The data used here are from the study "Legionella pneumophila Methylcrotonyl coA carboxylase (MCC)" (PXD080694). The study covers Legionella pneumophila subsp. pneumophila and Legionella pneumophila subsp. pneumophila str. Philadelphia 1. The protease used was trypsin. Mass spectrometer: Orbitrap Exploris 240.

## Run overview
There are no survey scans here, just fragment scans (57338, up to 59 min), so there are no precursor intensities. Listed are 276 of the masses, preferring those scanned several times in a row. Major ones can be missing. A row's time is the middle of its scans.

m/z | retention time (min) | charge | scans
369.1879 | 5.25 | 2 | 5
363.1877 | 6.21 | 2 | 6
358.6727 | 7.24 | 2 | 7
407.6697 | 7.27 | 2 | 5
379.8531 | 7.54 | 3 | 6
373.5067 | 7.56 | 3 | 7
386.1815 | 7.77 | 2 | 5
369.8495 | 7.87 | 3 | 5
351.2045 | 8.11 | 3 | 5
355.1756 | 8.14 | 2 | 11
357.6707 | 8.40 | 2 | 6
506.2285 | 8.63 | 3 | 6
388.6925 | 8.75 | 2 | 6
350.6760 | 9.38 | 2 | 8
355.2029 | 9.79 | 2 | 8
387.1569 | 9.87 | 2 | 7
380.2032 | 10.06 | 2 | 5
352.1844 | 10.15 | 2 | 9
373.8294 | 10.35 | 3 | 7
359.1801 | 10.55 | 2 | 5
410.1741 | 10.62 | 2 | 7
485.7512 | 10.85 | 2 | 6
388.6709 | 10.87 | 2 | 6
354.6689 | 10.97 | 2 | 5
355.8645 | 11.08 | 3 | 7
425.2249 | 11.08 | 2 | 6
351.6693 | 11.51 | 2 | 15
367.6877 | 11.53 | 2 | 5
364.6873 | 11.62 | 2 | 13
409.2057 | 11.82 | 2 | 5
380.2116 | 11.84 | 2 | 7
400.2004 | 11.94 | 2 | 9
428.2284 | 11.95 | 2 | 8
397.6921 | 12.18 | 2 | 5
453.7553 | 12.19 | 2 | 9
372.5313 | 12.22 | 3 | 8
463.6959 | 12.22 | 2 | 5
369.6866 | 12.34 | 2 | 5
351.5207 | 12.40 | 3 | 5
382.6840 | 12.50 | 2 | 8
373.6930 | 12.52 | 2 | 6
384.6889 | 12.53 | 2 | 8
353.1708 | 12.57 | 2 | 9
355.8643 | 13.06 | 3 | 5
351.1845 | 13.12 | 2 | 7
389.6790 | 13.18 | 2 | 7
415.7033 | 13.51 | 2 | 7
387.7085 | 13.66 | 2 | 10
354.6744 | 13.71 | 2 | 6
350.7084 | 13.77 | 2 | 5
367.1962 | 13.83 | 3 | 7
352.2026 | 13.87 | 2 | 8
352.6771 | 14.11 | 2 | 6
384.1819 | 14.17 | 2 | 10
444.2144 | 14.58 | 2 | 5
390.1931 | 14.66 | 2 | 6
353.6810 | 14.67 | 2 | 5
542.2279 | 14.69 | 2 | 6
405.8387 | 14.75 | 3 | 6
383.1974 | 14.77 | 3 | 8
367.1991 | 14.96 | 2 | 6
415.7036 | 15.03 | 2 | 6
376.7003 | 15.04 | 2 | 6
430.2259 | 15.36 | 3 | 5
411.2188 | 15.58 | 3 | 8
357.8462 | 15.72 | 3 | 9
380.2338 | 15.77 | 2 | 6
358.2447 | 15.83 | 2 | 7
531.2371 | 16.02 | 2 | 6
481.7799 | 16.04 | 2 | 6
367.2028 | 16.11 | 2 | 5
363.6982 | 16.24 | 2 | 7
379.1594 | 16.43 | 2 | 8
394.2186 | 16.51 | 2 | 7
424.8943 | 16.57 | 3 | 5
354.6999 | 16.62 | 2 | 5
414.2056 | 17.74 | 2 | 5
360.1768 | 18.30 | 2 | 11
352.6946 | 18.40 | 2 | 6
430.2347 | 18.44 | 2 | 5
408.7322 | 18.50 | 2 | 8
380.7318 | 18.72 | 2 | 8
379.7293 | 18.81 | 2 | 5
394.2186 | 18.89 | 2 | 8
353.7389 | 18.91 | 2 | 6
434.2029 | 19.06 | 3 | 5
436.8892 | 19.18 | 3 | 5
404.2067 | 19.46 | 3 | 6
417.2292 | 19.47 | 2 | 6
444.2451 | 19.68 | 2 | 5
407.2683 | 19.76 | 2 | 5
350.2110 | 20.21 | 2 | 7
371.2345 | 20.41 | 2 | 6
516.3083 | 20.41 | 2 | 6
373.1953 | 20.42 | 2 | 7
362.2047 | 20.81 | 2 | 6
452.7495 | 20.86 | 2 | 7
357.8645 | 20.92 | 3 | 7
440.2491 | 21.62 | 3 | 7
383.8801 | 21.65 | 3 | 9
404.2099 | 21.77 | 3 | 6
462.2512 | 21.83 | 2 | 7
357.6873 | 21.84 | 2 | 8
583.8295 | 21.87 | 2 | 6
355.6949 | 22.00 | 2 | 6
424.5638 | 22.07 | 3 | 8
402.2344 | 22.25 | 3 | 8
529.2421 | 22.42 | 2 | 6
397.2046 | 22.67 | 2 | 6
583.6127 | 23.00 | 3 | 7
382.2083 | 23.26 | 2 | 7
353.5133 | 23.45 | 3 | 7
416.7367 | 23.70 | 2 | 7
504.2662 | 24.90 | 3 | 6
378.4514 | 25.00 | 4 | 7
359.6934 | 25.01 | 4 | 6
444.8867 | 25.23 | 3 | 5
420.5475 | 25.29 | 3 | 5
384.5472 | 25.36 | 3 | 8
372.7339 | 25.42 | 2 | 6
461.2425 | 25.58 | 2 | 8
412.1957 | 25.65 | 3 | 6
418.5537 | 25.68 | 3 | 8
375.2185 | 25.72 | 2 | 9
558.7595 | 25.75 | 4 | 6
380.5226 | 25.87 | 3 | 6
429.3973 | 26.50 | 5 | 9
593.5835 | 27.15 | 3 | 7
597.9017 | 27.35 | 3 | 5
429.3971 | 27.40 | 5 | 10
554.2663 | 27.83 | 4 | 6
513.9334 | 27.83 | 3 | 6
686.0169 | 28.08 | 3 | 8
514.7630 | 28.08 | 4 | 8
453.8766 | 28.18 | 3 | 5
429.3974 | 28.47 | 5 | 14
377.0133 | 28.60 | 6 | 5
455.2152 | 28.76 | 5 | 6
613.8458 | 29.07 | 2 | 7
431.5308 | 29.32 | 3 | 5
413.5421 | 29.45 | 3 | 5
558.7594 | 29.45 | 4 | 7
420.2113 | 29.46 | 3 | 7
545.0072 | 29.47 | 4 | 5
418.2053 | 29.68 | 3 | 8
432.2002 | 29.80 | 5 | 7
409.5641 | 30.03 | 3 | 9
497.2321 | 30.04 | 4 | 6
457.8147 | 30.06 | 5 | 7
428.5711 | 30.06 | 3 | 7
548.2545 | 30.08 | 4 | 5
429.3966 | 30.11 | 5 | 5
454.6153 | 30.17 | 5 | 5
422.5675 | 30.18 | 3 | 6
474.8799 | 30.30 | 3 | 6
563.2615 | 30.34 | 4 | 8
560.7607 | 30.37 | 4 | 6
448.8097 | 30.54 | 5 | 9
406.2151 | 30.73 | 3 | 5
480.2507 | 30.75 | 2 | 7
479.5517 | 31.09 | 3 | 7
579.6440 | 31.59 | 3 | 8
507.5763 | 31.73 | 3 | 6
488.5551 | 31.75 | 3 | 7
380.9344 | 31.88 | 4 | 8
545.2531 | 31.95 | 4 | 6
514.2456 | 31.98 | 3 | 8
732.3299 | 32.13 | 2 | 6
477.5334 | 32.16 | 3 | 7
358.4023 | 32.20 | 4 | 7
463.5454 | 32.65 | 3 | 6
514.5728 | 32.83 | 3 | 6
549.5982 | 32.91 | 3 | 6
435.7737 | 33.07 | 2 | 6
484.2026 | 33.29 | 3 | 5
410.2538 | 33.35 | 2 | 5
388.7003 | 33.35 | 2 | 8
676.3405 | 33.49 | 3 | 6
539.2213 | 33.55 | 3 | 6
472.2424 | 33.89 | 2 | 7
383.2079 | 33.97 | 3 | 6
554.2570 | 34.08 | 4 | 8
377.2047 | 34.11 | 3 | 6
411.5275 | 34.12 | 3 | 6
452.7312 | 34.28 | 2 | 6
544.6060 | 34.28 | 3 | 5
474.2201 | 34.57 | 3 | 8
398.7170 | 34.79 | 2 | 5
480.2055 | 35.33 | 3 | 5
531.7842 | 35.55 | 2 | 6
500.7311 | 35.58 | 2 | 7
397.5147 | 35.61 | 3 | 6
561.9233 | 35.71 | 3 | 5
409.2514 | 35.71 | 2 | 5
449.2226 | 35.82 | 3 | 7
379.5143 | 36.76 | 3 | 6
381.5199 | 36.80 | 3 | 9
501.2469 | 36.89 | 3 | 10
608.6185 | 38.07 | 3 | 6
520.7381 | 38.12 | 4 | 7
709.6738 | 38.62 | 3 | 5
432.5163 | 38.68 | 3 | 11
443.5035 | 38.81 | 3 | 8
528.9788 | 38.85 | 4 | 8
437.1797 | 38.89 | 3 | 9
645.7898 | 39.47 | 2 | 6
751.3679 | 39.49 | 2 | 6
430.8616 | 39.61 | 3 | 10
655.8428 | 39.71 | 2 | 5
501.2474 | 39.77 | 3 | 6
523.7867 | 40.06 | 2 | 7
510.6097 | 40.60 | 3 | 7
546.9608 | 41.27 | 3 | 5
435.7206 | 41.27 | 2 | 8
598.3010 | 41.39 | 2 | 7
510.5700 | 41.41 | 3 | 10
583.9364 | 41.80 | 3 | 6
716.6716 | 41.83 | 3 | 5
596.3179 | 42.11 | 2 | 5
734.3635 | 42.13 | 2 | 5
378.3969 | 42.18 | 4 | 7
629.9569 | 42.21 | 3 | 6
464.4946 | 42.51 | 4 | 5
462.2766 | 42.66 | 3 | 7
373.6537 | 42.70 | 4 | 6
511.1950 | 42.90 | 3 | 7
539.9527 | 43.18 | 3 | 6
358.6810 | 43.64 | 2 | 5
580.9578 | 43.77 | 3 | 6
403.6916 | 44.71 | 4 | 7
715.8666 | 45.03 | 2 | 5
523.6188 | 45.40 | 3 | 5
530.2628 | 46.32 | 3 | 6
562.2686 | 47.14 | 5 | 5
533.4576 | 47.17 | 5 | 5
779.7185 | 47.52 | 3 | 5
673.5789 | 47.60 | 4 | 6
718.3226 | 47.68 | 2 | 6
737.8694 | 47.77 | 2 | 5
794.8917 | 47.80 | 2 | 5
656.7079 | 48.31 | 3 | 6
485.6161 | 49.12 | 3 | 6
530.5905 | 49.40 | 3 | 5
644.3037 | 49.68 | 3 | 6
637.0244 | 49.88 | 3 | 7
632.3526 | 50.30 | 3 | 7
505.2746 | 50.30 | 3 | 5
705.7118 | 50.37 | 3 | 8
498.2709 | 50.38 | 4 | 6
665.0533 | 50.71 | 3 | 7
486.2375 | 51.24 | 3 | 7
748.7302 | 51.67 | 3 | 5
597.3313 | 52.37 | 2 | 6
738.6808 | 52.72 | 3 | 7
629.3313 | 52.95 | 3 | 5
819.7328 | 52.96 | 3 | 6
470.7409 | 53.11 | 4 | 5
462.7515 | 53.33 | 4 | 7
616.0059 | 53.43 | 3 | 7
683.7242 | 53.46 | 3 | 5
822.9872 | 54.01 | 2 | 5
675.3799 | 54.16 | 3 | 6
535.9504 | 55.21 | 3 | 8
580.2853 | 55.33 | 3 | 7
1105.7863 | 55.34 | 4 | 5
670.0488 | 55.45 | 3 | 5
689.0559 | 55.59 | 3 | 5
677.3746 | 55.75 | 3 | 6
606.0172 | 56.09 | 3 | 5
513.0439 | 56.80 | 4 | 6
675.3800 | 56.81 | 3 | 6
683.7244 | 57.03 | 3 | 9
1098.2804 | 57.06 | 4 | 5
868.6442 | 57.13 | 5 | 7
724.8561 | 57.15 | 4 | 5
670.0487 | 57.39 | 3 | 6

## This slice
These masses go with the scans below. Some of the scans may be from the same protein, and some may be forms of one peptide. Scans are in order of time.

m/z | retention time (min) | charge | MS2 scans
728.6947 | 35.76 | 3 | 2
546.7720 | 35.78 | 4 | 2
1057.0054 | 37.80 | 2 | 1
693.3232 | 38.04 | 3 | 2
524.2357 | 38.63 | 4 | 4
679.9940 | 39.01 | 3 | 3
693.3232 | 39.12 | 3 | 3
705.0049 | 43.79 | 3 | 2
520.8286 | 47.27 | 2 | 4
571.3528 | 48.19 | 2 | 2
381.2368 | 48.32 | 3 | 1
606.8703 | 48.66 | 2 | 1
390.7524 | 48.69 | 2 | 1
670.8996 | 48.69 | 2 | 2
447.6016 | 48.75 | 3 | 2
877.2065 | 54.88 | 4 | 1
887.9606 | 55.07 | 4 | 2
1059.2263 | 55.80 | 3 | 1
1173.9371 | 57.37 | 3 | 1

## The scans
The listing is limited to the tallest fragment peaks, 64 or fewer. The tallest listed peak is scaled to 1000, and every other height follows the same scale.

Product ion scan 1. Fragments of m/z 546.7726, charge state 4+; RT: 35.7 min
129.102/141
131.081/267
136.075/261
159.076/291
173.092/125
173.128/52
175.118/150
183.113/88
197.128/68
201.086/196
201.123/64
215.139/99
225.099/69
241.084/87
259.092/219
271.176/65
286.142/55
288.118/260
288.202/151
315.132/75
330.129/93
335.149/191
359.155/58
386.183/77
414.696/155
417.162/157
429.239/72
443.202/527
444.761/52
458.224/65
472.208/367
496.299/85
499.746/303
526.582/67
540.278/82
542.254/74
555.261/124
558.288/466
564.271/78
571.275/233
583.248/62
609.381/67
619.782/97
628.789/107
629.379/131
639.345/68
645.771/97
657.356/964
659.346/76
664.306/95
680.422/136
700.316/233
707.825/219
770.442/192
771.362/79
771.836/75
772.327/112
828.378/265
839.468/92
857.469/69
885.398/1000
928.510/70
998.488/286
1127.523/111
Labelled peaks: 175.118 y1, 335.149 y2, 472.208 y3, 571.275 y4, 286.142 y4++, 700.316 y5, 771.362 y6, 386.183 y6++, 828.378 y7, 414.696 y7++, 885.398 y8, 443.202 y8++, 998.488 y9, 499.746 y9++, 1127.523 y10, 564.271 y10++, 628.789 y11++, 664.306 y12++, 707.825 y13++, 271.176 b3, 429.239 b5, 558.288 b6, 657.356 b7, 770.442 b8, 857.469 b9, 928.510 b10, 555.261 y10-H2O++, 619.782 y11-H2O++, 183.113 b2-NH3, 540.278 b6-H2O, 639.345 b7-H2O, 839.468 b9-H2O, 131.081 internal-TG-CO, 159.076 internal-TG, 173.092 internal-AT, 173.128 internal-IS-CO, 201.086 internal-AE, 201.123 internal-IS, 241.084 internal-EE-H2O, 259.092 internal-EE, 288.118 internal-TGE, 315.132 internal-GGAE, 330.129 internal-AEE, 359.155 internal-ATGE, 417.162 internal-SAEE
Proposed sequence: KAATGEVISAEELGGAEVHC[Carbamidomethyl]R (confidence 99%)
From: Propionyl CoA carboxylase beta subunit (lpg1827, Q5ZUH1)

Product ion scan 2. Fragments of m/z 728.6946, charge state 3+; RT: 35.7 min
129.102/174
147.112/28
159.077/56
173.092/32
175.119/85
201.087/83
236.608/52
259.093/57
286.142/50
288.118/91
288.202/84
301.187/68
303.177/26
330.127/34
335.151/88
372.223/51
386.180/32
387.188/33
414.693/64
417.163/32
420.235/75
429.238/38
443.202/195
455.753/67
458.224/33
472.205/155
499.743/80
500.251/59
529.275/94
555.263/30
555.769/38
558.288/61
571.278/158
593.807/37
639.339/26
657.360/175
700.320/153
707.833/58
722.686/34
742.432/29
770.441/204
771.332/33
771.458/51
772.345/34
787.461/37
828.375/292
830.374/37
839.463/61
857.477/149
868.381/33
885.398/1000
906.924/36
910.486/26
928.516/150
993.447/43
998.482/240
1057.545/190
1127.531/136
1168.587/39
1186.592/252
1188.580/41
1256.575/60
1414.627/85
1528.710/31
The same neutral mass as scan 1, in a different charge state and at about the same time. The peaks in common include scan 1's y7, y7++, y8, y8++, y9, y9++, y10 and y13++.
Labelled peaks: 175.119 y1, 335.151 y2, 472.205 y3, 236.608 y3++, 571.278 y4, 286.142 y4++, 700.320 y5, 386.180 y6++, 828.375 y7, 414.693 y7++, 885.398 y8, 443.202 y8++, 998.482 y9, 499.743 y9++, 1127.531 y10, 1256.575 y11, 1414.627 y13, 707.833 y13++, 906.924 y17++, 372.223 b4, 429.238 b5, 558.288 b6, 657.360 b7, 770.441 b8, 857.477 b9, 928.516 b10, 1057.545 b11, 529.275 b11++, 1186.592 b12, 593.807 b12++, 868.381 y8-NH3, 555.263 y10-H2O++, 639.339 b7-H2O, 839.463 b9-H2O, 420.235 b9-H2O++, 910.486 b10-H2O, 455.753 b10-H2O++, 1168.587 b12-H2O, 722.686 precursor-H2O+++, 159.077 internal-TG, 173.092 internal-AT, 201.087 internal-AE, 259.093 internal-EE, 288.118 internal-TGE, 330.127 internal-AEE, 387.188 internal-TGEV, 417.163 internal-SAEE, 555.769 y10-H2O++ iso1
Proposed sequence: KAATGEVISAEELGGAEVHC[Carbamidomethyl]R (confidence 99%)
From: Propionyl CoA carboxylase beta subunit (lpg1827, Q5ZUH1)

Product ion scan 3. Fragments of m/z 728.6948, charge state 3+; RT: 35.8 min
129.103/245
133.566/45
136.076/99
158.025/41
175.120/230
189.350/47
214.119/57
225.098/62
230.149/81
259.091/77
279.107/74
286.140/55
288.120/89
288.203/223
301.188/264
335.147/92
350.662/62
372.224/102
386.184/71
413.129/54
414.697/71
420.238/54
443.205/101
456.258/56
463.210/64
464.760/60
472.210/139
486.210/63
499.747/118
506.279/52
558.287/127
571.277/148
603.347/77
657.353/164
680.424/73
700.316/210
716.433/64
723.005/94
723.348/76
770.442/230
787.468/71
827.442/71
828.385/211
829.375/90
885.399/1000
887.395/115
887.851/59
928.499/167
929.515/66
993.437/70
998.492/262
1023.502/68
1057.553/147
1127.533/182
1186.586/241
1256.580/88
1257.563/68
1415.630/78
Same precursor as scan 2 and at about the same time. Shared peaks include that scan's y7, y7++, y8, y8++, y9, y9++, y10 and y11.
Labelled peaks: 175.120 y1, 335.147 y2, 472.210 y3, 571.277 y4, 286.140 y4++, 700.316 y5, 350.662 y5++, 386.184 y6++, 828.385 y7, 414.697 y7++, 885.399 y8, 443.205 y8++, 998.492 y9, 499.747 y9++, 1127.533 y10, 1256.580 y11, 372.224 b4, 558.287 b6, 657.353 b7, 770.442 b8, 928.499 b10, 464.760 b10++, 1057.553 b11, 1186.586 b12, 420.238 b9-H2O++, 259.091 internal-EE, 288.120 internal-TGE
Proposed sequence: KAATGEVISAEELGGAEVHC[Carbamidomethyl]R (confidence 99%)
From: Propionyl CoA carboxylase beta subunit (lpg1827, Q5ZUH1)

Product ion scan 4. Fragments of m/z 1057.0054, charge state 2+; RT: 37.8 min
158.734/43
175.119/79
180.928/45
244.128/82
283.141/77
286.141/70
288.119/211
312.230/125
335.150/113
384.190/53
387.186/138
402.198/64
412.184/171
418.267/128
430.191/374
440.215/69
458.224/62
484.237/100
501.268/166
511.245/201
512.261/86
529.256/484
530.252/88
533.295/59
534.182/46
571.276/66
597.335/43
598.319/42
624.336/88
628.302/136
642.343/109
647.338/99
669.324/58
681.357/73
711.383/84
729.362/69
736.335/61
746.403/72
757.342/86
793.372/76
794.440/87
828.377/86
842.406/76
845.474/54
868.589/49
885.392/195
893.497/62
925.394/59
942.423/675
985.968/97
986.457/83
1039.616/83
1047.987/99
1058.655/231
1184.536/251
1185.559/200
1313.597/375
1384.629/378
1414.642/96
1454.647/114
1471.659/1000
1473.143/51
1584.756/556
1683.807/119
Labelled peaks: 175.119 y1, 335.150 y2, 628.302 y4, 757.342 y5, 828.377 y6, 885.392 y7, 942.423 y8, 1184.536 y10, 1313.597 y11, 1384.629 y12, 1471.659 y13, 736.335 y13++, 1683.807 y15, 842.406 y15++, 985.968 y18++, 244.128 b3, 430.191 b5, 529.256 b6, 642.343 b7, 1584.756 b17, 925.394 y8-NH3, 1454.647 y13-NH3, 283.141 b4-H2O, 412.184 b5-H2O, 511.245 b6-H2O, 624.336 b7-H2O, 402.198 a5, 501.268 a6, 1047.987 precursor-H2O++, 286.141 internal-GEV, 288.119 internal-TGE, 387.186 internal-TGEV
Proposed sequence: AATGEVISAEELGGAEVH[Carbamidomethyl]C[Carbamidomethyl]R (confidence 55%) or AATGEVISAEELGGAE[Carbamidomethyl]VHC[Carbamidomethyl]R (confidence 20%)
From: Propionyl CoA carboxylase beta subunit (lpg1827, Q5ZUH1), if the peptide is right

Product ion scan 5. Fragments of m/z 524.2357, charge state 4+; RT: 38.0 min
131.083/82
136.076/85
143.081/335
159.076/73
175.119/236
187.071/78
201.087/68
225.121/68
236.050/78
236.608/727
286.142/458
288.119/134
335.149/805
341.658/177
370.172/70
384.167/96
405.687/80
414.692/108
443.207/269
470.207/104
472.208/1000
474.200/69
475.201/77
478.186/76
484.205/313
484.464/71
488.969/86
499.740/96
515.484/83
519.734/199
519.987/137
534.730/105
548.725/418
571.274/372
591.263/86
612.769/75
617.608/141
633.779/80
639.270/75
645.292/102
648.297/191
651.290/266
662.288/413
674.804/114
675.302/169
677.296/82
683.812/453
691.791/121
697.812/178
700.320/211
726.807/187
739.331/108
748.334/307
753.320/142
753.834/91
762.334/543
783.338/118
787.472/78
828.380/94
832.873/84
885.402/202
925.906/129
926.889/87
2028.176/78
Compared with scan 1, the neutral mass is about 90.15 Da lighter. Shared peaks include scan 1's y4, y4++, y5, y7, y7++, y8, y8++ and y9++.
Labelled peaks: 175.119 y1, 335.149 y2, 472.208 y3, 236.608 y3++, 571.274 y4, 286.142 y4++, 700.320 y5, 828.380 y7, 414.692 y7++, 885.402 y8, 443.207 y8++, 499.740 y9++, 726.807 y13++, 783.338 y14++, 832.873 y15++, 925.906 y17++, 617.608 y17+++, 651.290 y18+++, 143.081 b2, 341.658 y5-H2O++, 405.687 y7-H2O++, 519.734 precursor-H2O++++, 519.987 precursor-NH3++++, 131.083 internal-TG-CO, 159.076 internal-TG, 187.071 internal-GE, 201.087 internal-AE, 288.119 internal-TGE
Proposed sequence: AATGEVISAEELGGAEVHC[Carbamidomethyl]R and a calcium ion in place of two protons (+37.947 Da), position not fixed by the fragments (confidence 90%)
From: Propionyl CoA carboxylase beta subunit (lpg1827, Q5ZUH1)

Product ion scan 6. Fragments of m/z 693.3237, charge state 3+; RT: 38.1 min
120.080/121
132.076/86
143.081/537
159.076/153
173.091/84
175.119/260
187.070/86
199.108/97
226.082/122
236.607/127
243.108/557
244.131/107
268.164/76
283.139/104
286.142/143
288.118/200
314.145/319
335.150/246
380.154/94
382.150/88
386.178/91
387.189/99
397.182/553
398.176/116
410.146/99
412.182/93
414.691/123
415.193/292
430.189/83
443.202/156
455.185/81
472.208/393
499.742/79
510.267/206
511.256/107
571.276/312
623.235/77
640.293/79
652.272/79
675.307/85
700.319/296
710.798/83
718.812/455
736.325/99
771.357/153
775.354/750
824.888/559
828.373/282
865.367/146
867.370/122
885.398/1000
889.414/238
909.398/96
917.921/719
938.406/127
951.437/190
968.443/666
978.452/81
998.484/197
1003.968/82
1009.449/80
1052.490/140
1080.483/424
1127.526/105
Compared with scan 5, the neutral mass is about 15.96 Da lighter. Recurring here: scan 5's y4, y4++, y5, y7, y7++, y8, y8++ and y9++. Shifted by that mass, divided by the ion's charge: scan 5's y13++ to 718.812, y14++ to 775.354, y15++ to 824.888, y17++ to 917.921.
Labelled peaks: 175.119 y1, 335.150 y2, 472.208 y3, 236.607 y3++, 571.276 y4, 286.142 y4++, 700.319 y5, 771.357 y6, 386.178 y6++, 828.373 y7, 414.691 y7++, 885.398 y8, 443.202 y8++, 998.484 y9, 499.742 y9++, 1127.526 y10, 718.812 y13++, 775.354 y14++, 824.888 y15++, 889.414 y16++, 917.921 y17++, 968.443 y18++, 1003.968 y19++, 143.081 b2, 244.131 b3, 430.189 b5, 951.437 b10, 1080.483 b11, 455.185 y3-NH3, 283.139 b4-H2O, 412.182 b5-H2O, 1052.490 a11, 159.076 internal-TG, 173.091 internal-AT, 187.070 internal-GE, 288.118 internal-TGE, 387.189 internal-TGEV
Proposed sequence: AATGEVISAEELGGAEVHC[Carbamidomethyl]R and a sodium ion in place of a proton (+21.982 Da), position not fixed by the fragments (confidence 90%)
From: Propionyl CoA carboxylase beta subunit (lpg1827, Q5ZUH1)

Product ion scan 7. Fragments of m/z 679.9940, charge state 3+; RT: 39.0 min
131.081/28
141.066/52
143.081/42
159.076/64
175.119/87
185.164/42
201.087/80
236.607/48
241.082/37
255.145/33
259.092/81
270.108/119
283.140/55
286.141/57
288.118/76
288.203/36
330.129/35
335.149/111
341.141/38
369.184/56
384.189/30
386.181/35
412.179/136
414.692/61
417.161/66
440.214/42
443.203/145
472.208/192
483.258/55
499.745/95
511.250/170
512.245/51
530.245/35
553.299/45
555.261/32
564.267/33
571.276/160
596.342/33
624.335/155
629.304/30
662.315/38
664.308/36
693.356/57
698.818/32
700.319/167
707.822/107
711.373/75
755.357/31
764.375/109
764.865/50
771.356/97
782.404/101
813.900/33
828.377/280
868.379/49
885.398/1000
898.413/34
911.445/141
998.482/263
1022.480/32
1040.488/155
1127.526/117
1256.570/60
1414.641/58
Relative to scan 6, this peptide measures about 39.99 Da lighter. Shared peaks include scan 6's y6++, y7, y7++, y8, y8++, y9, y9++ and y10. Shifted by that mass: that scan's b10 to 911.445, b11 to 1040.488.
Labelled peaks: 175.119 y1, 335.149 y2, 472.208 y3, 236.607 y3++, 571.276 y4, 286.141 y4++, 700.319 y5, 771.356 y6, 386.181 y6++, 828.377 y7, 414.692 y7++, 885.398 y8, 443.203 y8++, 998.482 y9, 499.745 y9++, 1127.526 y10, 564.267 y10++, 1256.570 y11, 664.308 y12++, 1414.641 y13, 707.822 y13++, 813.900 y15++, 143.081 b2, 283.140 b4, 412.179 b5, 511.250 b6, 624.335 b7, 711.373 b8, 782.404 b9, 911.445 b10, 1040.488 b11, 868.379 y8-NH3, 555.261 y10-H2O++, 698.818 y13-H2O++, 755.357 y14-H2O++, 898.413 y17-NH3++, 693.356 b8-H2O, 1022.480 b11-H2O, 255.145 a4, 384.189 a5, 483.258 a6, 596.342 a7, 131.081 internal-SA-CO, 141.066 internal-T[Dehydrated]G, 159.076 internal-SA, 201.087 internal-AE, 241.082 internal-EE-H2O, 259.092 internal-EE, 270.108 internal-T[Dehydrated]GE, 288.118 internal-SAE, 330.129 internal-AEE, 417.161 internal-SAEE
Proposed sequence: AAT[Dehydrated]GEVISAEELGGAEVHC[Carbamidomethyl]R (confidence 70%) or AATGE[Dehydrated]VISAEELGGAEVHC[Carbamidomethyl]R (confidence 15%)
From: Propionyl CoA carboxylase beta subunit (lpg1827, Q5ZUH1)

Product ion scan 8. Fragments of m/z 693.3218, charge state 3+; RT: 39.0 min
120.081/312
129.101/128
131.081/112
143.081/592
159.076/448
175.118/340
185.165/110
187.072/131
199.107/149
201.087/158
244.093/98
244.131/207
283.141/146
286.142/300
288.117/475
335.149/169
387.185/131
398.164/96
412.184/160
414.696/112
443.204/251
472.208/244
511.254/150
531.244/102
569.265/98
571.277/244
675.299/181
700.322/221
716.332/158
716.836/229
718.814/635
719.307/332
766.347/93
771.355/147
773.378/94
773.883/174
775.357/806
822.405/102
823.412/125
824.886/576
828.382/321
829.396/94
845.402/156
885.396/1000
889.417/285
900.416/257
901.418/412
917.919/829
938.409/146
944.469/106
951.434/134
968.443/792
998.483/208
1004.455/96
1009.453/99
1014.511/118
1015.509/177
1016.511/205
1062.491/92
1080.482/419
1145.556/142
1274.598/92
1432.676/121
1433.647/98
The same precursor as scan 6. The peaks in common include that scan's y8++, y9, y13++, y14++, y15++, y16++, y17++ and y18++.
Labelled peaks: 175.118 y1, 335.149 y2, 472.208 y3, 571.277 y4, 286.142 y4++, 700.322 y5, 771.355 y6, 828.382 y7, 414.696 y7++, 885.396 y8, 443.204 y8++, 998.483 y9, 675.299 y12++, 718.814 y13++, 775.357 y14++, 824.886 y15++, 889.417 y16++, 917.919 y17++, 968.443 y18++, 143.081 b2, 244.131 b3, 951.434 b10, 1080.482 b11, 766.347 y14-H2O++, 283.141 b4-H2O, 412.184 b5-H2O, 511.254 b6-H2O, 131.081 internal-TG-CO, 159.076 internal-TG, 187.072 internal-GE, 201.087 internal-AE, 288.117 internal-TGE, 387.185 internal-TGEV
Proposed sequence: AATGEVISAEELGGAEVHC[Carbamidomethyl]R with a sodium ion in place of a proton (+21.982 Da); the site is not settled (confidence 90%)
From: Propionyl CoA carboxylase beta subunit (lpg1827, Q5ZUH1)

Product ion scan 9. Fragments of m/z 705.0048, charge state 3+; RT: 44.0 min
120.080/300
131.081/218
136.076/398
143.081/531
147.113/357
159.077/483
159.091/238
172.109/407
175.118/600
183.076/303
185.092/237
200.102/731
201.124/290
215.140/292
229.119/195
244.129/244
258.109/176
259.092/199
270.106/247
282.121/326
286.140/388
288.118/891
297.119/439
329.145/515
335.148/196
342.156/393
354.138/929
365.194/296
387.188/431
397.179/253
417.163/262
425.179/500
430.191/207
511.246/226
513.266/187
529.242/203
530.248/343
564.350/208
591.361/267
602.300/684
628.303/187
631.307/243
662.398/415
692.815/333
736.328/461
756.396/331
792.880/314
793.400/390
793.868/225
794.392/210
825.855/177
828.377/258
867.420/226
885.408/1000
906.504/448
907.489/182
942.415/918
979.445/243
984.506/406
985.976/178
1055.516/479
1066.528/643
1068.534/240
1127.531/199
Compared with scan 5, the neutral mass is about 19.08 Da heavier. The peaks in common include that scan's b2, y1 and y2. Moved by the same mass, divided by the ion's charge: scan 5's y14++ to 792.880.
Labelled peaks: 175.118 y1, 335.148 y2, 628.303 y4, 828.377 y6, 885.408 y7, 942.415 y8, 1055.516 y9, 692.815 y12++, 736.328 y13++, 792.880 y14++, 985.976 y18++, 143.081 b2, 244.129 b3, 430.191 b5, 511.246 b6-H2O, 258.109 internal-GAE, 270.106 internal-TGE-H2O, 286.140 internal-GEV, 288.118 internal-TGE, 387.188 internal-TGEV, 417.163 internal-SAEE
Proposed sequence: AATGEVISAEELGGAEVH[Carbamidomethyl]C[Carbamidomethyl]R (confidence 70%)
From: Propionyl CoA carboxylase beta subunit (lpg1827, Q5ZUH1), if the peptide is right

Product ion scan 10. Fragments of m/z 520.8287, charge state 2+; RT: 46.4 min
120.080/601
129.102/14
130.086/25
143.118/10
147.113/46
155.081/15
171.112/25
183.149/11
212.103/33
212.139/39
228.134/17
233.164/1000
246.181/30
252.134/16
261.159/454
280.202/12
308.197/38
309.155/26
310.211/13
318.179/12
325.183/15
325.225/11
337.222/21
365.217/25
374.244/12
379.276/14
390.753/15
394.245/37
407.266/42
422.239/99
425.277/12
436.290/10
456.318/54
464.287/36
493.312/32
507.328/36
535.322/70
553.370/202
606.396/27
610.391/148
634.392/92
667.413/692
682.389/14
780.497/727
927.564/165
Labelled peaks: 147.113 y1, 246.181 y2, 456.318 y4, 553.370 y5, 610.391 y6, 667.413 y7, 780.497 y8, 390.753 y8++, 927.564 y9, 464.287 y9++, 261.159 b2, 374.244 b3, 682.389 b7, 129.102 y1-H2O, 130.086 y1-NH3, 233.164 a2, 143.118 internal-LG-CO, 155.081 internal-GP, 171.112 internal-LG, 212.103 internal-GGP, 228.134 internal-LGG, 252.134 internal-GPP, 308.197 internal-PPL, 309.155 internal-GGPP, 310.211 internal-PLV, 318.179 internal-FLG, 365.217 internal-GPPL, 407.266 internal-PPLV, 120.080 imm(F)
Proposed sequence: IFLGGPPLVK (confidence 99%)
From: Propionyl CoA carboxylase beta subunit (lpg1827, Q5ZUH1)

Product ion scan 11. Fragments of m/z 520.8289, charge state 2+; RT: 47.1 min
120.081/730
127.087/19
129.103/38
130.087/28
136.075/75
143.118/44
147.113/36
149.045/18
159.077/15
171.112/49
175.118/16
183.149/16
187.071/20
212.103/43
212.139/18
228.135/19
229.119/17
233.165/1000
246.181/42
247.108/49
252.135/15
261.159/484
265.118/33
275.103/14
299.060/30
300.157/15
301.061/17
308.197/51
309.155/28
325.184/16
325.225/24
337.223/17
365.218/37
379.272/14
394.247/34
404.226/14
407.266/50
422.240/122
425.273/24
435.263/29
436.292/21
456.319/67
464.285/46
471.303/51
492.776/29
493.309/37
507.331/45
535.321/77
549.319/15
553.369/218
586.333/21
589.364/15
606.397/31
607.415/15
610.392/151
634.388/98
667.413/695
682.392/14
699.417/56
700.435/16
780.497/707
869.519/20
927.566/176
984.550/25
Same precursor as scan 10. Shared peaks include scan 10's y2, y4, y5, y6, y7, y8, y9 and y9++.
Labelled peaks: 147.113 y1, 246.181 y2, 456.319 y4, 553.369 y5, 610.392 y6, 667.413 y7, 780.497 y8, 927.566 y9, 464.285 y9++, 261.159 b2, 682.392 b7, 129.103 y1-H2O, 130.087 y1-NH3, 233.165 a2, 143.118 internal-LG-CO, 171.112 internal-LG, 212.103 internal-GGP, 228.135 internal-LGG, 252.135 internal-GPP, 308.197 internal-PPL, 309.155 internal-GGPP, 325.184 internal-LGGP, 365.218 internal-GPPL, 407.266 internal-PPLV, 120.081 imm(F)
Proposed sequence: IFLGGPPLVK (confidence 99%)
From: Propionyl CoA carboxylase beta subunit (lpg1827, Q5ZUH1)

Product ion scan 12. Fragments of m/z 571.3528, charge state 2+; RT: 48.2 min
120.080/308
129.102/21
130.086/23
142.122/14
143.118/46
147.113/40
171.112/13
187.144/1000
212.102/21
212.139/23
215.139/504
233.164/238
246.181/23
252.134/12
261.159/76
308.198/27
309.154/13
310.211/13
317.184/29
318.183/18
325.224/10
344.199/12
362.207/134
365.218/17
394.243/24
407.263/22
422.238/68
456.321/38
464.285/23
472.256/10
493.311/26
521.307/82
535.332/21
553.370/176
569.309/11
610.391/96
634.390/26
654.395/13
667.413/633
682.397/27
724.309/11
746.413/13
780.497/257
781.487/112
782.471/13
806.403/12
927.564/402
Compared with scan 11, the neutral mass is about 101.05 Da heavier. The peaks in common include scan 11's y2, y4, y5, y6, y7, y8, y9 and y9++. Moved by the same mass: scan 11's b2 to 362.207 (b3 here).
Labelled peaks: 147.113 y1, 246.181 y2, 456.321 y4, 553.370 y5, 610.391 y6, 667.413 y7, 780.497 y8, 927.564 y9, 464.285 y9++, 215.139 b2, 362.207 b3, 129.102 y1-H2O, 130.086 y1-NH3, 344.199 b3-H2O, 187.144 a2, 143.118 internal-LG-CO, 171.112 internal-LG, 212.102 internal-GGP, 233.164 internal-IF-CO, 252.134 internal-GPP, 261.159 internal-IF, 308.198 internal-PPL, 309.154 internal-GGPP, 310.211 internal-PLV, 318.183 internal-FLG, 365.218 internal-GPPL, 407.263 internal-PPLV, 120.080 imm(F)
Proposed sequence: TIFLGGPPLVK (confidence 99%)
From: Propionyl CoA carboxylase beta subunit (lpg1827, Q5ZUH1)

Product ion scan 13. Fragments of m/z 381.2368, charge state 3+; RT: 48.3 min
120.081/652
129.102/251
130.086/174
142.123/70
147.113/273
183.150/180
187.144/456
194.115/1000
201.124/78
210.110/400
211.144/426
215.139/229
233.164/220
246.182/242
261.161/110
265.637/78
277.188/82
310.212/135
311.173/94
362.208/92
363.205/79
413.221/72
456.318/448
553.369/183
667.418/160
The same neutral mass as scan 12, in a different charge state and at about the same time. Recurring here: that scan's b2, b3, y1, y2, y4, y5 and y7.
Labelled peaks: 147.113 y1, 246.182 y2, 456.318 y4, 553.369 y5, 277.188 y5++, 667.418 y7, 215.139 b2, 362.208 b3, 129.102 y1-H2O, 130.086 y1-NH3, 187.144 a2, 183.150 internal-PL-CO, 211.144 internal-PL, 233.164 internal-IF-CO, 261.161 internal-IF, 310.212 internal-PLV, 120.081 imm(F)
Proposed sequence: TIFLGGPPLVK (confidence 99%)
From: Propionyl CoA carboxylase beta subunit (lpg1827, Q5ZUH1)

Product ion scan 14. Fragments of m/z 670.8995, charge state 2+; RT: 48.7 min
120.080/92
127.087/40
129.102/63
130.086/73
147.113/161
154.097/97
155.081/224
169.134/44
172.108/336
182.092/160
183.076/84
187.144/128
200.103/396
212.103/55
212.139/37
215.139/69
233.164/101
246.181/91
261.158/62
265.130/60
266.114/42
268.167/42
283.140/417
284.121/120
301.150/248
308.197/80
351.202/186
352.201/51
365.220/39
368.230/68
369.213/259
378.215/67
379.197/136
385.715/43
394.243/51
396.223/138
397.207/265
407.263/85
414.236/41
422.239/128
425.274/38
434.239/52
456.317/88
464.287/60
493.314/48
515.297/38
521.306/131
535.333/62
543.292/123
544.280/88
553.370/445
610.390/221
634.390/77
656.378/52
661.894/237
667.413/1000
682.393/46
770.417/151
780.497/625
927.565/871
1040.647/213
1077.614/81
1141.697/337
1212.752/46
Against scan 12, this peptide measures about 199.09 Da heavier. Recurring here: scan 12's y2, y4, y5, y6, y7, y8, y9 and y9++. Moved by the same mass: that scan's b2 to 414.236 (b4 here).
Labelled peaks: 147.113 y1, 246.181 y2, 456.317 y4, 553.370 y5, 610.390 y6, 667.413 y7, 780.497 y8, 927.565 y9, 464.287 y9++, 1040.647 y10, 1141.697 y11, 200.103 b2, 301.150 b3, 414.236 b4, 129.102 y1-H2O, 130.086 y1-NH3, 182.092 b2-H2O, 183.076 b2-NH3, 283.140 b3-H2O, 284.121 b3-NH3, 396.223 b4-H2O, 397.207 b4-NH3, 543.292 b5-H2O, 544.280 b5-NH3, 656.378 b6-H2O, 770.417 b8-H2O, 1077.614 b11-H2O, 172.108 a2, 661.894 precursor-H2O++, 127.087 internal-GP-CO, 155.081 internal-GP, 187.144 internal-TI-CO, 212.103 internal-GGP, 215.139 internal-TI, 233.164 internal-IF-CO, 261.158 internal-IF, 308.197 internal-PPL, 365.220 internal-GPPL, 407.263 internal-PPLV, 120.080 imm(F)
Proposed sequence: QATIFLGGPPLVK (confidence 99%)
From: Propionyl CoA carboxylase beta subunit (lpg1827, Q5ZUH1)

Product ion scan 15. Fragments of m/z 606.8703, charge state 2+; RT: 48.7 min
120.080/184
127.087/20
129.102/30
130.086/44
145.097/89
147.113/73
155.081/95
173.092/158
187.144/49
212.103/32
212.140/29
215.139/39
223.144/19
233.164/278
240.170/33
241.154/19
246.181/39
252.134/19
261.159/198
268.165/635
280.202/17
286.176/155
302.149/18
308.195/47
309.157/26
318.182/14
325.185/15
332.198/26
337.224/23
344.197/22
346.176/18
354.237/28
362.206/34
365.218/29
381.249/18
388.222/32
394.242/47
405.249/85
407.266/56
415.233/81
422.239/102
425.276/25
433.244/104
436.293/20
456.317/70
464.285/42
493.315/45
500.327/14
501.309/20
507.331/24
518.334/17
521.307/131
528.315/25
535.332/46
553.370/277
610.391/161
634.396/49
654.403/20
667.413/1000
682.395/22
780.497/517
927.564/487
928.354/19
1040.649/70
Against scan 12, this peptide measures about 71.04 Da heavier. Shared peaks include that scan's y2, y4, y5, y6, y7, y8, y9 and y9++. Shifted by that mass: scan 12's b2 to 286.176 (b3 here), b3 to 433.244 (b4 here).
Labelled peaks: 147.113 y1, 246.181 y2, 456.317 y4, 553.370 y5, 610.391 y6, 667.413 y7, 780.497 y8, 927.564 y9, 464.285 y9++, 1040.649 y10, 173.092 b2, 286.176 b3, 433.244 b4, 129.102 y1-H2O, 130.086 y1-NH3, 155.081 b2-H2O, 268.165 b3-H2O, 415.233 b4-H2O, 528.315 b5-H2O, 145.097 a2, 405.249 a4, 187.144 internal-TI-CO, 212.103 internal-GGP, 215.139 internal-TI, 233.164 internal-IF-CO, 252.134 internal-GPP, 261.159 internal-IF, 308.195 internal-PPL, 309.157 internal-GGPP, 318.182 internal-FLG, 325.185 internal-LGGP, 344.197 internal-TIF-H2O, 362.206 internal-TIF, 365.218 internal-GPPL, 407.266 internal-PPLV, 120.080 imm(F)
Proposed sequence: ATIFLGGPPLVK (confidence 99%)
From: Propionyl CoA carboxylase beta subunit (lpg1827, Q5ZUH1)

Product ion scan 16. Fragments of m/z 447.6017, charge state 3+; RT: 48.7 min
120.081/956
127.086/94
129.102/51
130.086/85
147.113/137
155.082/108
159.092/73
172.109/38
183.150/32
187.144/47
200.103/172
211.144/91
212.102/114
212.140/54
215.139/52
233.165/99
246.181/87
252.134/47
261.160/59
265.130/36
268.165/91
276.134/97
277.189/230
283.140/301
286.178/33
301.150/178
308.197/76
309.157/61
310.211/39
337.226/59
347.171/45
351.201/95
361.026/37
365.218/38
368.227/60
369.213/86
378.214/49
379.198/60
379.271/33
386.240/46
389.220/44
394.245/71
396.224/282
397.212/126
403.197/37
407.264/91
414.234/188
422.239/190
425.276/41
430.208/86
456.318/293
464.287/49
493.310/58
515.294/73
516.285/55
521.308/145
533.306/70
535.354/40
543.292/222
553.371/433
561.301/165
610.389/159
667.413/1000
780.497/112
Same neutral mass as scan 14, in a different charge state and at about the same time. The peaks in common include scan 14's y1, y2, y4, y5, y6, y7, y8 and y9++.
Labelled peaks: 147.113 y1, 246.181 y2, 456.318 y4, 553.371 y5, 277.189 y5++, 610.389 y6, 667.413 y7, 780.497 y8, 464.287 y9++, 200.103 b2, 301.150 b3, 414.234 b4, 561.301 b5, 129.102 y1-H2O, 130.086 y1-NH3, 283.140 b3-H2O, 396.224 b4-H2O, 397.212 b4-NH3, 543.292 b5-H2O, 172.109 a2, 386.240 a4, 533.306 a5, 127.086 internal-GP-CO, 155.082 internal-GP, 183.150 internal-PL-CO, 187.144 internal-TI-CO, 211.144 internal-PL, 212.102 internal-GGP, 215.139 internal-TI, 233.165 internal-IF-CO, 252.134 internal-GPP, 261.160 internal-IF, 268.165 internal-ATI-H2O, 286.178 internal-ATI, 308.197 internal-PPL, 309.157 internal-GGPP, 310.211 internal-PLV, 365.218 internal-GPPL, 407.264 internal-PPLV, 120.081 imm(F)
Proposed sequence: QATIFLGGPPLVK (confidence 99%)
From: Propionyl CoA carboxylase beta subunit (lpg1827, Q5ZUH1)

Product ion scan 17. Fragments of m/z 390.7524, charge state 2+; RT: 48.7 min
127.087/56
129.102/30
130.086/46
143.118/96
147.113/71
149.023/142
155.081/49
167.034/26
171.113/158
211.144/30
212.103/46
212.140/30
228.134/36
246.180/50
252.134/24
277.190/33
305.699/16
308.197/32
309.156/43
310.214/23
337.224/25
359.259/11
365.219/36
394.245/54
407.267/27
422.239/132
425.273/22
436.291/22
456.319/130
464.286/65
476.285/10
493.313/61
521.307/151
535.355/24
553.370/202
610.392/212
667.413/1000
Relative to scan 10, this peptide measures about 260.15 Da lighter. The peaks in common include scan 10's y1, y2, y4, y5, y6 and y7. Shifted by that mass: scan 10's b7 to 422.239 (b5 here).
Labelled peaks: 147.113 y1, 246.180 y2, 456.319 y4, 553.370 y5, 277.190 y5++, 610.392 y6, 305.699 y6++, 667.413 y7, 171.113 b2, 228.134 b3, 422.239 b5, 129.102 y1-H2O, 130.086 y1-NH3, 143.118 a2, 394.245 a5, 127.087 internal-GP-CO, 155.081 internal-GP, 211.144 internal-PL, 212.103 internal-GGP, 252.134 internal-GPP, 308.197 internal-PPL, 309.156 internal-GGPP, 310.214 internal-PLV, 365.219 internal-GPPL, 407.267 internal-PPLV
Proposed sequence: LGGPPLVK (confidence 99%)
From: Propionyl CoA carboxylase beta subunit (lpg1827, Q5ZUH1)

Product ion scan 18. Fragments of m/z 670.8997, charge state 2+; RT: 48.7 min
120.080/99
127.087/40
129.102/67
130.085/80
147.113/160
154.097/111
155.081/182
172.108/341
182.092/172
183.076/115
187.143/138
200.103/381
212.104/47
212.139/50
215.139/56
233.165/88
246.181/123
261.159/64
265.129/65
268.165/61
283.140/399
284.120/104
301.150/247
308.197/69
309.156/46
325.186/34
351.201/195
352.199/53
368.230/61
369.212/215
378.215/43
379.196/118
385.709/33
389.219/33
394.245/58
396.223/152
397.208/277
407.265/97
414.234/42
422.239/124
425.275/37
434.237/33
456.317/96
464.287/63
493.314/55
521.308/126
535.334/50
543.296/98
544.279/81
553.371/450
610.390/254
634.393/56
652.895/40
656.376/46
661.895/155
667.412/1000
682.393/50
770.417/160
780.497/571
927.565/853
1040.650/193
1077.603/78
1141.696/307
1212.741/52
The same precursor as scan 14 and at about the same time. Shared peaks include scan 14's y5, y6, y7, y8, y9, y9++, y10 and y11.
Labelled peaks: 147.113 y1, 246.181 y2, 456.317 y4, 553.371 y5, 610.390 y6, 667.412 y7, 780.497 y8, 927.565 y9, 464.287 y9++, 1040.650 y10, 1141.696 y11, 1212.741 y12, 200.103 b2, 301.150 b3, 414.234 b4, 129.102 y1-H2O, 130.085 y1-NH3, 182.092 b2-H2O, 183.076 b2-NH3, 283.140 b3-H2O, 284.120 b3-NH3, 396.223 b4-H2O, 397.208 b4-NH3, 543.296 b5-H2O, 544.279 b5-NH3, 656.376 b6-H2O, 770.417 b8-H2O, 1077.603 b11-H2O, 172.108 a2, 661.895 precursor-H2O++, 127.087 internal-GP-CO, 155.081 internal-GP, 187.143 internal-TI-CO, 212.104 internal-GGP, 215.139 internal-TI, 233.165 internal-IF-CO, 261.159 internal-IF, 308.197 internal-PPL, 309.156 internal-GGPP, 325.186 internal-LGGP, 407.265 internal-PPLV, 120.080 imm(F)
Proposed sequence: QATIFLGGPPLVK (confidence 99%)
From: Propionyl CoA carboxylase beta subunit (lpg1827, Q5ZUH1)

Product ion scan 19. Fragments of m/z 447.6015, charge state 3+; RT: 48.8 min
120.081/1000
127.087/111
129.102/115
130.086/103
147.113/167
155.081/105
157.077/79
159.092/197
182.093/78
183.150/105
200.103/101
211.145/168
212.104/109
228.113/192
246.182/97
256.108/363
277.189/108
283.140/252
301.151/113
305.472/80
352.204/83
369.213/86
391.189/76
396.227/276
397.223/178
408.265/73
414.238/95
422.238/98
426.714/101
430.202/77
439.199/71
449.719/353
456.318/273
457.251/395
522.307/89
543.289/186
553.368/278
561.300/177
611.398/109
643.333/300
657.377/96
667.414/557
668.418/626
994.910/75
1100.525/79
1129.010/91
The same precursor as scan 16 and at about the same time. The peaks in common include that scan's b4, b5, y1, y2, y4, y5, y5++ and y7.
Labelled peaks: 147.113 y1, 246.182 y2, 456.318 y4, 553.368 y5, 277.189 y5++, 667.414 y7, 200.103 b2, 301.151 b3, 414.238 b4, 561.300 b5, 129.102 y1-H2O, 130.086 y1-NH3, 182.093 b2-H2O, 283.140 b3-H2O, 396.227 b4-H2O, 543.289 b5-H2O, 127.087 internal-GP-CO, 155.081 internal-GP, 183.150 internal-PL-CO, 211.145 internal-PL, 212.104 internal-GGP, 120.081 imm(F)
Proposed sequence: QATIFLGGPPLVK (confidence 99%)
From: Propionyl CoA carboxylase beta subunit (lpg1827, Q5ZUH1)

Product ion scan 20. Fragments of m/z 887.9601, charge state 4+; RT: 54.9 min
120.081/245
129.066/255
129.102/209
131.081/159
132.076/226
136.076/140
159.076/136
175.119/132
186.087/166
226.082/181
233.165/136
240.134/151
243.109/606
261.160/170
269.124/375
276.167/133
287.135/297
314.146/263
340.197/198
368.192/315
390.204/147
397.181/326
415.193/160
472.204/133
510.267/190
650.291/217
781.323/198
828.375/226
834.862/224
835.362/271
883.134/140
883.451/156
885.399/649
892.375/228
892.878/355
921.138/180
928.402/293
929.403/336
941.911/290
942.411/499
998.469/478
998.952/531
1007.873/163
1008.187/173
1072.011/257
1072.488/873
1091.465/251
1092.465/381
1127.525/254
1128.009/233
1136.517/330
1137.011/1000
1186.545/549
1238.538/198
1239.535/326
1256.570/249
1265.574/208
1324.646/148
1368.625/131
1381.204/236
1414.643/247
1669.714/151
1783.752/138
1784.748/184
Labelled peaks: 175.119 y1, 472.204 y3, 828.375 y7, 885.399 y8, 998.469 y9, 1127.525 y10, 1256.570 y11, 1414.643 y13, 883.134 y25+++, 1381.204 y27++, 921.138 y27+++, 243.109 b2, 314.146 b3, 415.193 b4, 1238.538 y11-H2O, 1239.535 y11-NH3, 226.082 b2-NH3, 397.181 b4-H2O, 510.267 b5-H2O, 883.451 precursor-H2O++++, 186.087 internal-GGA, 120.081 imm(F)
Proposed sequence: NQATIFLGGPPLVK[Carbamidomethyl]AATGEVISAEELGGAEVHC[Carbamidomethyl]R (confidence 25%) or NQATIFLGGPPLVKAATGE[Carbamidomethyl]VISAEELGGAEVHC[Carbamidomethyl]R (confidence 5%)
From: Propionyl CoA carboxylase beta subunit (lpg1827, Q5ZUH1), if the peptide is right

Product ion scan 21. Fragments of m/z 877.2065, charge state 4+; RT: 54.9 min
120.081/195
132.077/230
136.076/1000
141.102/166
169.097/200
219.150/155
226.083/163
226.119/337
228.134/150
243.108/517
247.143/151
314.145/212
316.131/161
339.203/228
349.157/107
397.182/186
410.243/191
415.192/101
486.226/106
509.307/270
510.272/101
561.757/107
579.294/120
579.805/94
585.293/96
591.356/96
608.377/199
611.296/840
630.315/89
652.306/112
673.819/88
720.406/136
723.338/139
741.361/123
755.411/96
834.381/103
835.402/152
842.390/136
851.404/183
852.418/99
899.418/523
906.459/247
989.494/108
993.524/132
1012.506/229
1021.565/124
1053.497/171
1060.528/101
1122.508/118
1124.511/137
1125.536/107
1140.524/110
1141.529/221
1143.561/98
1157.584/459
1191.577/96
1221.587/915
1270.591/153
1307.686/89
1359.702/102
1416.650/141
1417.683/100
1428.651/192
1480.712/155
Labelled peaks: 486.226 y3, 585.293 y4, 842.390 y7, 899.418 y8, 1012.506 y9, 1141.529 y10, 1270.591 y11, 1428.651 y13, 1359.702 y27++, 993.524 y29+++, 243.108 b2, 314.145 b3, 415.192 b4, 349.157 y5-NH3++, 1124.511 y10-NH3, 226.083 b2-NH3, 397.182 b4-H2O, 510.272 b5-H2O, 228.134 internal-LGG, 120.081 imm(F)
Proposed sequence: NQATIFLGGPPLVKAATGEVISAEELGGAEVHC[Propionamide]R (confidence 40%)
From: Propionyl CoA carboxylase beta subunit (lpg1827, Q5ZUH1), if the peptide is right

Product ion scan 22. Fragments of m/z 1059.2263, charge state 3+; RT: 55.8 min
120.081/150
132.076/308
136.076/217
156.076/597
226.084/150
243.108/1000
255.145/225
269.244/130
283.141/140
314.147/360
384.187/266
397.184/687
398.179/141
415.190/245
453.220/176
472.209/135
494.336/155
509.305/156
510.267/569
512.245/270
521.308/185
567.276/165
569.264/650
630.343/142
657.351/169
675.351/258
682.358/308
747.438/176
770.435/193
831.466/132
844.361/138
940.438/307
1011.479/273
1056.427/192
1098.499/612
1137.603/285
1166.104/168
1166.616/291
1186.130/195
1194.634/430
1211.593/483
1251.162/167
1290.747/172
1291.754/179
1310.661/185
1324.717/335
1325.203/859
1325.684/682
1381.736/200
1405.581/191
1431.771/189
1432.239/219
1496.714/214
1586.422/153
Labelled peaks: 156.076 y1, 255.145 y2, 384.187 y3, 512.245 y5, 569.264 y6, 682.358 y7, 940.438 y9, 1011.479 y10, 1098.499 y11, 1211.593 y12, 1310.661 y13, 1496.714 y15, 1137.603 y23++, 1166.104 y24++, 1194.634 y25++, 1251.162 y26++, 1324.717 y27++, 1431.771 y29++, 243.108 b2, 314.147 b3, 415.190 b4, 675.351 b6, 1186.130 y25-NH3++, 226.084 b2-NH3, 397.184 b4-H2O, 510.267 b5-H2O, 831.466 b17-H2O++, 120.081 imm(F), 1166.616 y24++ iso1
Proposed sequence: NQATIFLGGPPLVKAATGEVISAEELGGAEVH (confidence 99%)
From: Propionyl CoA carboxylase beta subunit (lpg1827, Q5ZUH1)

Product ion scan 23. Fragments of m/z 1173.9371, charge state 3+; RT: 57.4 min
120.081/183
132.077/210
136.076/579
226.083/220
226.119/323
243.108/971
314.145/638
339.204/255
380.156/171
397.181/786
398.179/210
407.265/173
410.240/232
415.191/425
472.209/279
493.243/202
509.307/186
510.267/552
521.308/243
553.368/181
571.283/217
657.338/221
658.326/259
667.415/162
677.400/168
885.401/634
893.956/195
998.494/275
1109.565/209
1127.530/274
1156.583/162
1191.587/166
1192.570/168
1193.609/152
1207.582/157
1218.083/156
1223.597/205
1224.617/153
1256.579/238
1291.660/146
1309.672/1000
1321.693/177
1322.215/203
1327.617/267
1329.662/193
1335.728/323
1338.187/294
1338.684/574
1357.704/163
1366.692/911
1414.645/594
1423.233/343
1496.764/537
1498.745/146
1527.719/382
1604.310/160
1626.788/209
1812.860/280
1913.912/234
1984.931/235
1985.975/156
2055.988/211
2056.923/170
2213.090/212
Compared with scan 22, the neutral mass is about 344.13 Da heavier. Recurring here: that scan's b2, b3 and b4. Moved by the same mass, divided by the ion's charge: that scan's y23++ to 1309.672 (y25++ here), y24++ to 1338.187 (y26++ here), y25++ to 1366.692 (y27++ here), y26++ to 1423.233 (y28++ here), y27++ to 1496.764 (y29++ here).
Labelled peaks: 472.209 y3, 571.283 y4, 885.401 y8, 998.494 y9, 1127.530 y10, 1256.579 y11, 1327.617 y12, 1414.645 y13, 1527.719 y14, 1626.788 y15, 1812.860 y17, 1913.912 y18, 1984.931 y19, 2055.988 y20, 1309.672 y25++, 1338.187 y26++, 1366.692 y27++, 1423.233 y28++, 1496.764 y29++, 243.108 b2, 314.145 b3, 415.191 b4, 1329.662 y26-NH3++, 1357.704 y27-H2O++, 226.083 b2-NH3, 397.181 b4-H2O, 510.267 b5-H2O, 657.338 b6-H2O, 658.326 b6-NH3, 407.265 internal-PPLV, 120.081 imm(F), 1338.684 y26++ iso1
Proposed sequence: NQATIFLGGPPLVK[Formyl]AATGEVISAEELGGAEVHC[Carbamidomethyl]R (confidence 75%) or NQATIFLGGPPLVKAAT[Formyl]GEVISAEELGGAEVHC[Carbamidomethyl]R (confidence 5%)
From: Propionyl CoA carboxylase beta subunit (lpg1827, Q5ZUH1), if the peptide is right

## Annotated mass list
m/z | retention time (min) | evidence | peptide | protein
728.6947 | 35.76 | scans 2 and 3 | KAATGEVISAEELGGAEVHC[Carbamidomethyl]R | Propionyl CoA carboxylase beta subunit (Q5ZUH1)
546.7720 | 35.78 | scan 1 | KAATGEVISAEELGGAEVHC[Carbamidomethyl]R | Propionyl CoA carboxylase beta subunit (Q5ZUH1)
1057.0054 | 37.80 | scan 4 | AATGEVISAEELGGAEVH[Carbamidomethyl]C[Carbamidomethyl]R (uncertain) | Propionyl CoA carboxylase beta subunit (Q5ZUH1), if the peptide is right
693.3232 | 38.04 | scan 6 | AATGEVISAEELGGAEVHC[Carbamidomethyl]R and a sodium ion in place of a proton (+21.982 Da), position not fixed by the fragments | Propionyl CoA carboxylase beta subunit (Q5ZUH1)
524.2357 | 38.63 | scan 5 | AATGEVISAEELGGAEVHC[Carbamidomethyl]R with a calcium ion in place of two protons (+37.947 Da); the site is not settled | Propionyl CoA carboxylase beta subunit (Q5ZUH1)
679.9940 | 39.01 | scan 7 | AAT[Dehydrated]GEVISAEELGGAEVHC[Carbamidomethyl]R (site uncertain) | Propionyl CoA carboxylase beta subunit (Q5ZUH1)
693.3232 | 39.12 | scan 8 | AATGEVISAEELGGAEVHC[Carbamidomethyl]R with a sodium ion in place of a proton (+21.982 Da); the site is not settled | Propionyl CoA carboxylase beta subunit (Q5ZUH1)
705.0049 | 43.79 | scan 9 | AATGEVISAEELGGAEVH[Carbamidomethyl]C[Carbamidomethyl]R (uncertain) | Propionyl CoA carboxylase beta subunit (Q5ZUH1), if the peptide is right
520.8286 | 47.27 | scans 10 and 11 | IFLGGPPLVK | Propionyl CoA carboxylase beta subunit (Q5ZUH1)
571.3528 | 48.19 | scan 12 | TIFLGGPPLVK | Propionyl CoA carboxylase beta subunit (Q5ZUH1)
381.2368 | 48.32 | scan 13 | TIFLGGPPLVK | Propionyl CoA carboxylase beta subunit (Q5ZUH1)
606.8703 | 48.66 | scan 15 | ATIFLGGPPLVK | Propionyl CoA carboxylase beta subunit (Q5ZUH1)
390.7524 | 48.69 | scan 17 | LGGPPLVK | Propionyl CoA carboxylase beta subunit (Q5ZUH1)
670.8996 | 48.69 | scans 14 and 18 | QATIFLGGPPLVK | Propionyl CoA carboxylase beta subunit (Q5ZUH1)
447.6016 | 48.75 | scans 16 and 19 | QATIFLGGPPLVK | Propionyl CoA carboxylase beta subunit (Q5ZUH1)
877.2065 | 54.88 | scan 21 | NQATIFLGGPPLVKAATGEVISAEELGGAEVHC[Propionamide]R (only a guess) | Propionyl CoA carboxylase beta subunit (Q5ZUH1), if the peptide is right
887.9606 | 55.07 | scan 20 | NQATIFLGGPPLVK[Carbamidomethyl]AATGEVISAEELGGAEVHC[Carbamidomethyl]R (only a guess) | Propionyl CoA carboxylase beta subunit (Q5ZUH1), if the peptide is right
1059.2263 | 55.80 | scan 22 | NQATIFLGGPPLVKAATGEVISAEELGGAEVH | Propionyl CoA carboxylase beta subunit (Q5ZUH1)
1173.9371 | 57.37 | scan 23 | NQATIFLGGPPLVK[Formyl]AATGEVISAEELGGAEVHC[Carbamidomethyl]R (uncertain) | Propionyl CoA carboxylase beta subunit (Q5ZUH1), if the peptide is right

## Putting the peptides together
- Scans 1, 2, 3, 5, 6, 7, 8, 10, 11, 12, 13, 14, 15, 16, 17, 18, 19 and 22: 8 peptides of Propionyl CoA carboxylase beta subunit (lpg1827, Q5ZUH1). These scans cover residues 207-240 of its 535 residues. Scans 4, 9, 20, 21 and 23 may belong here too.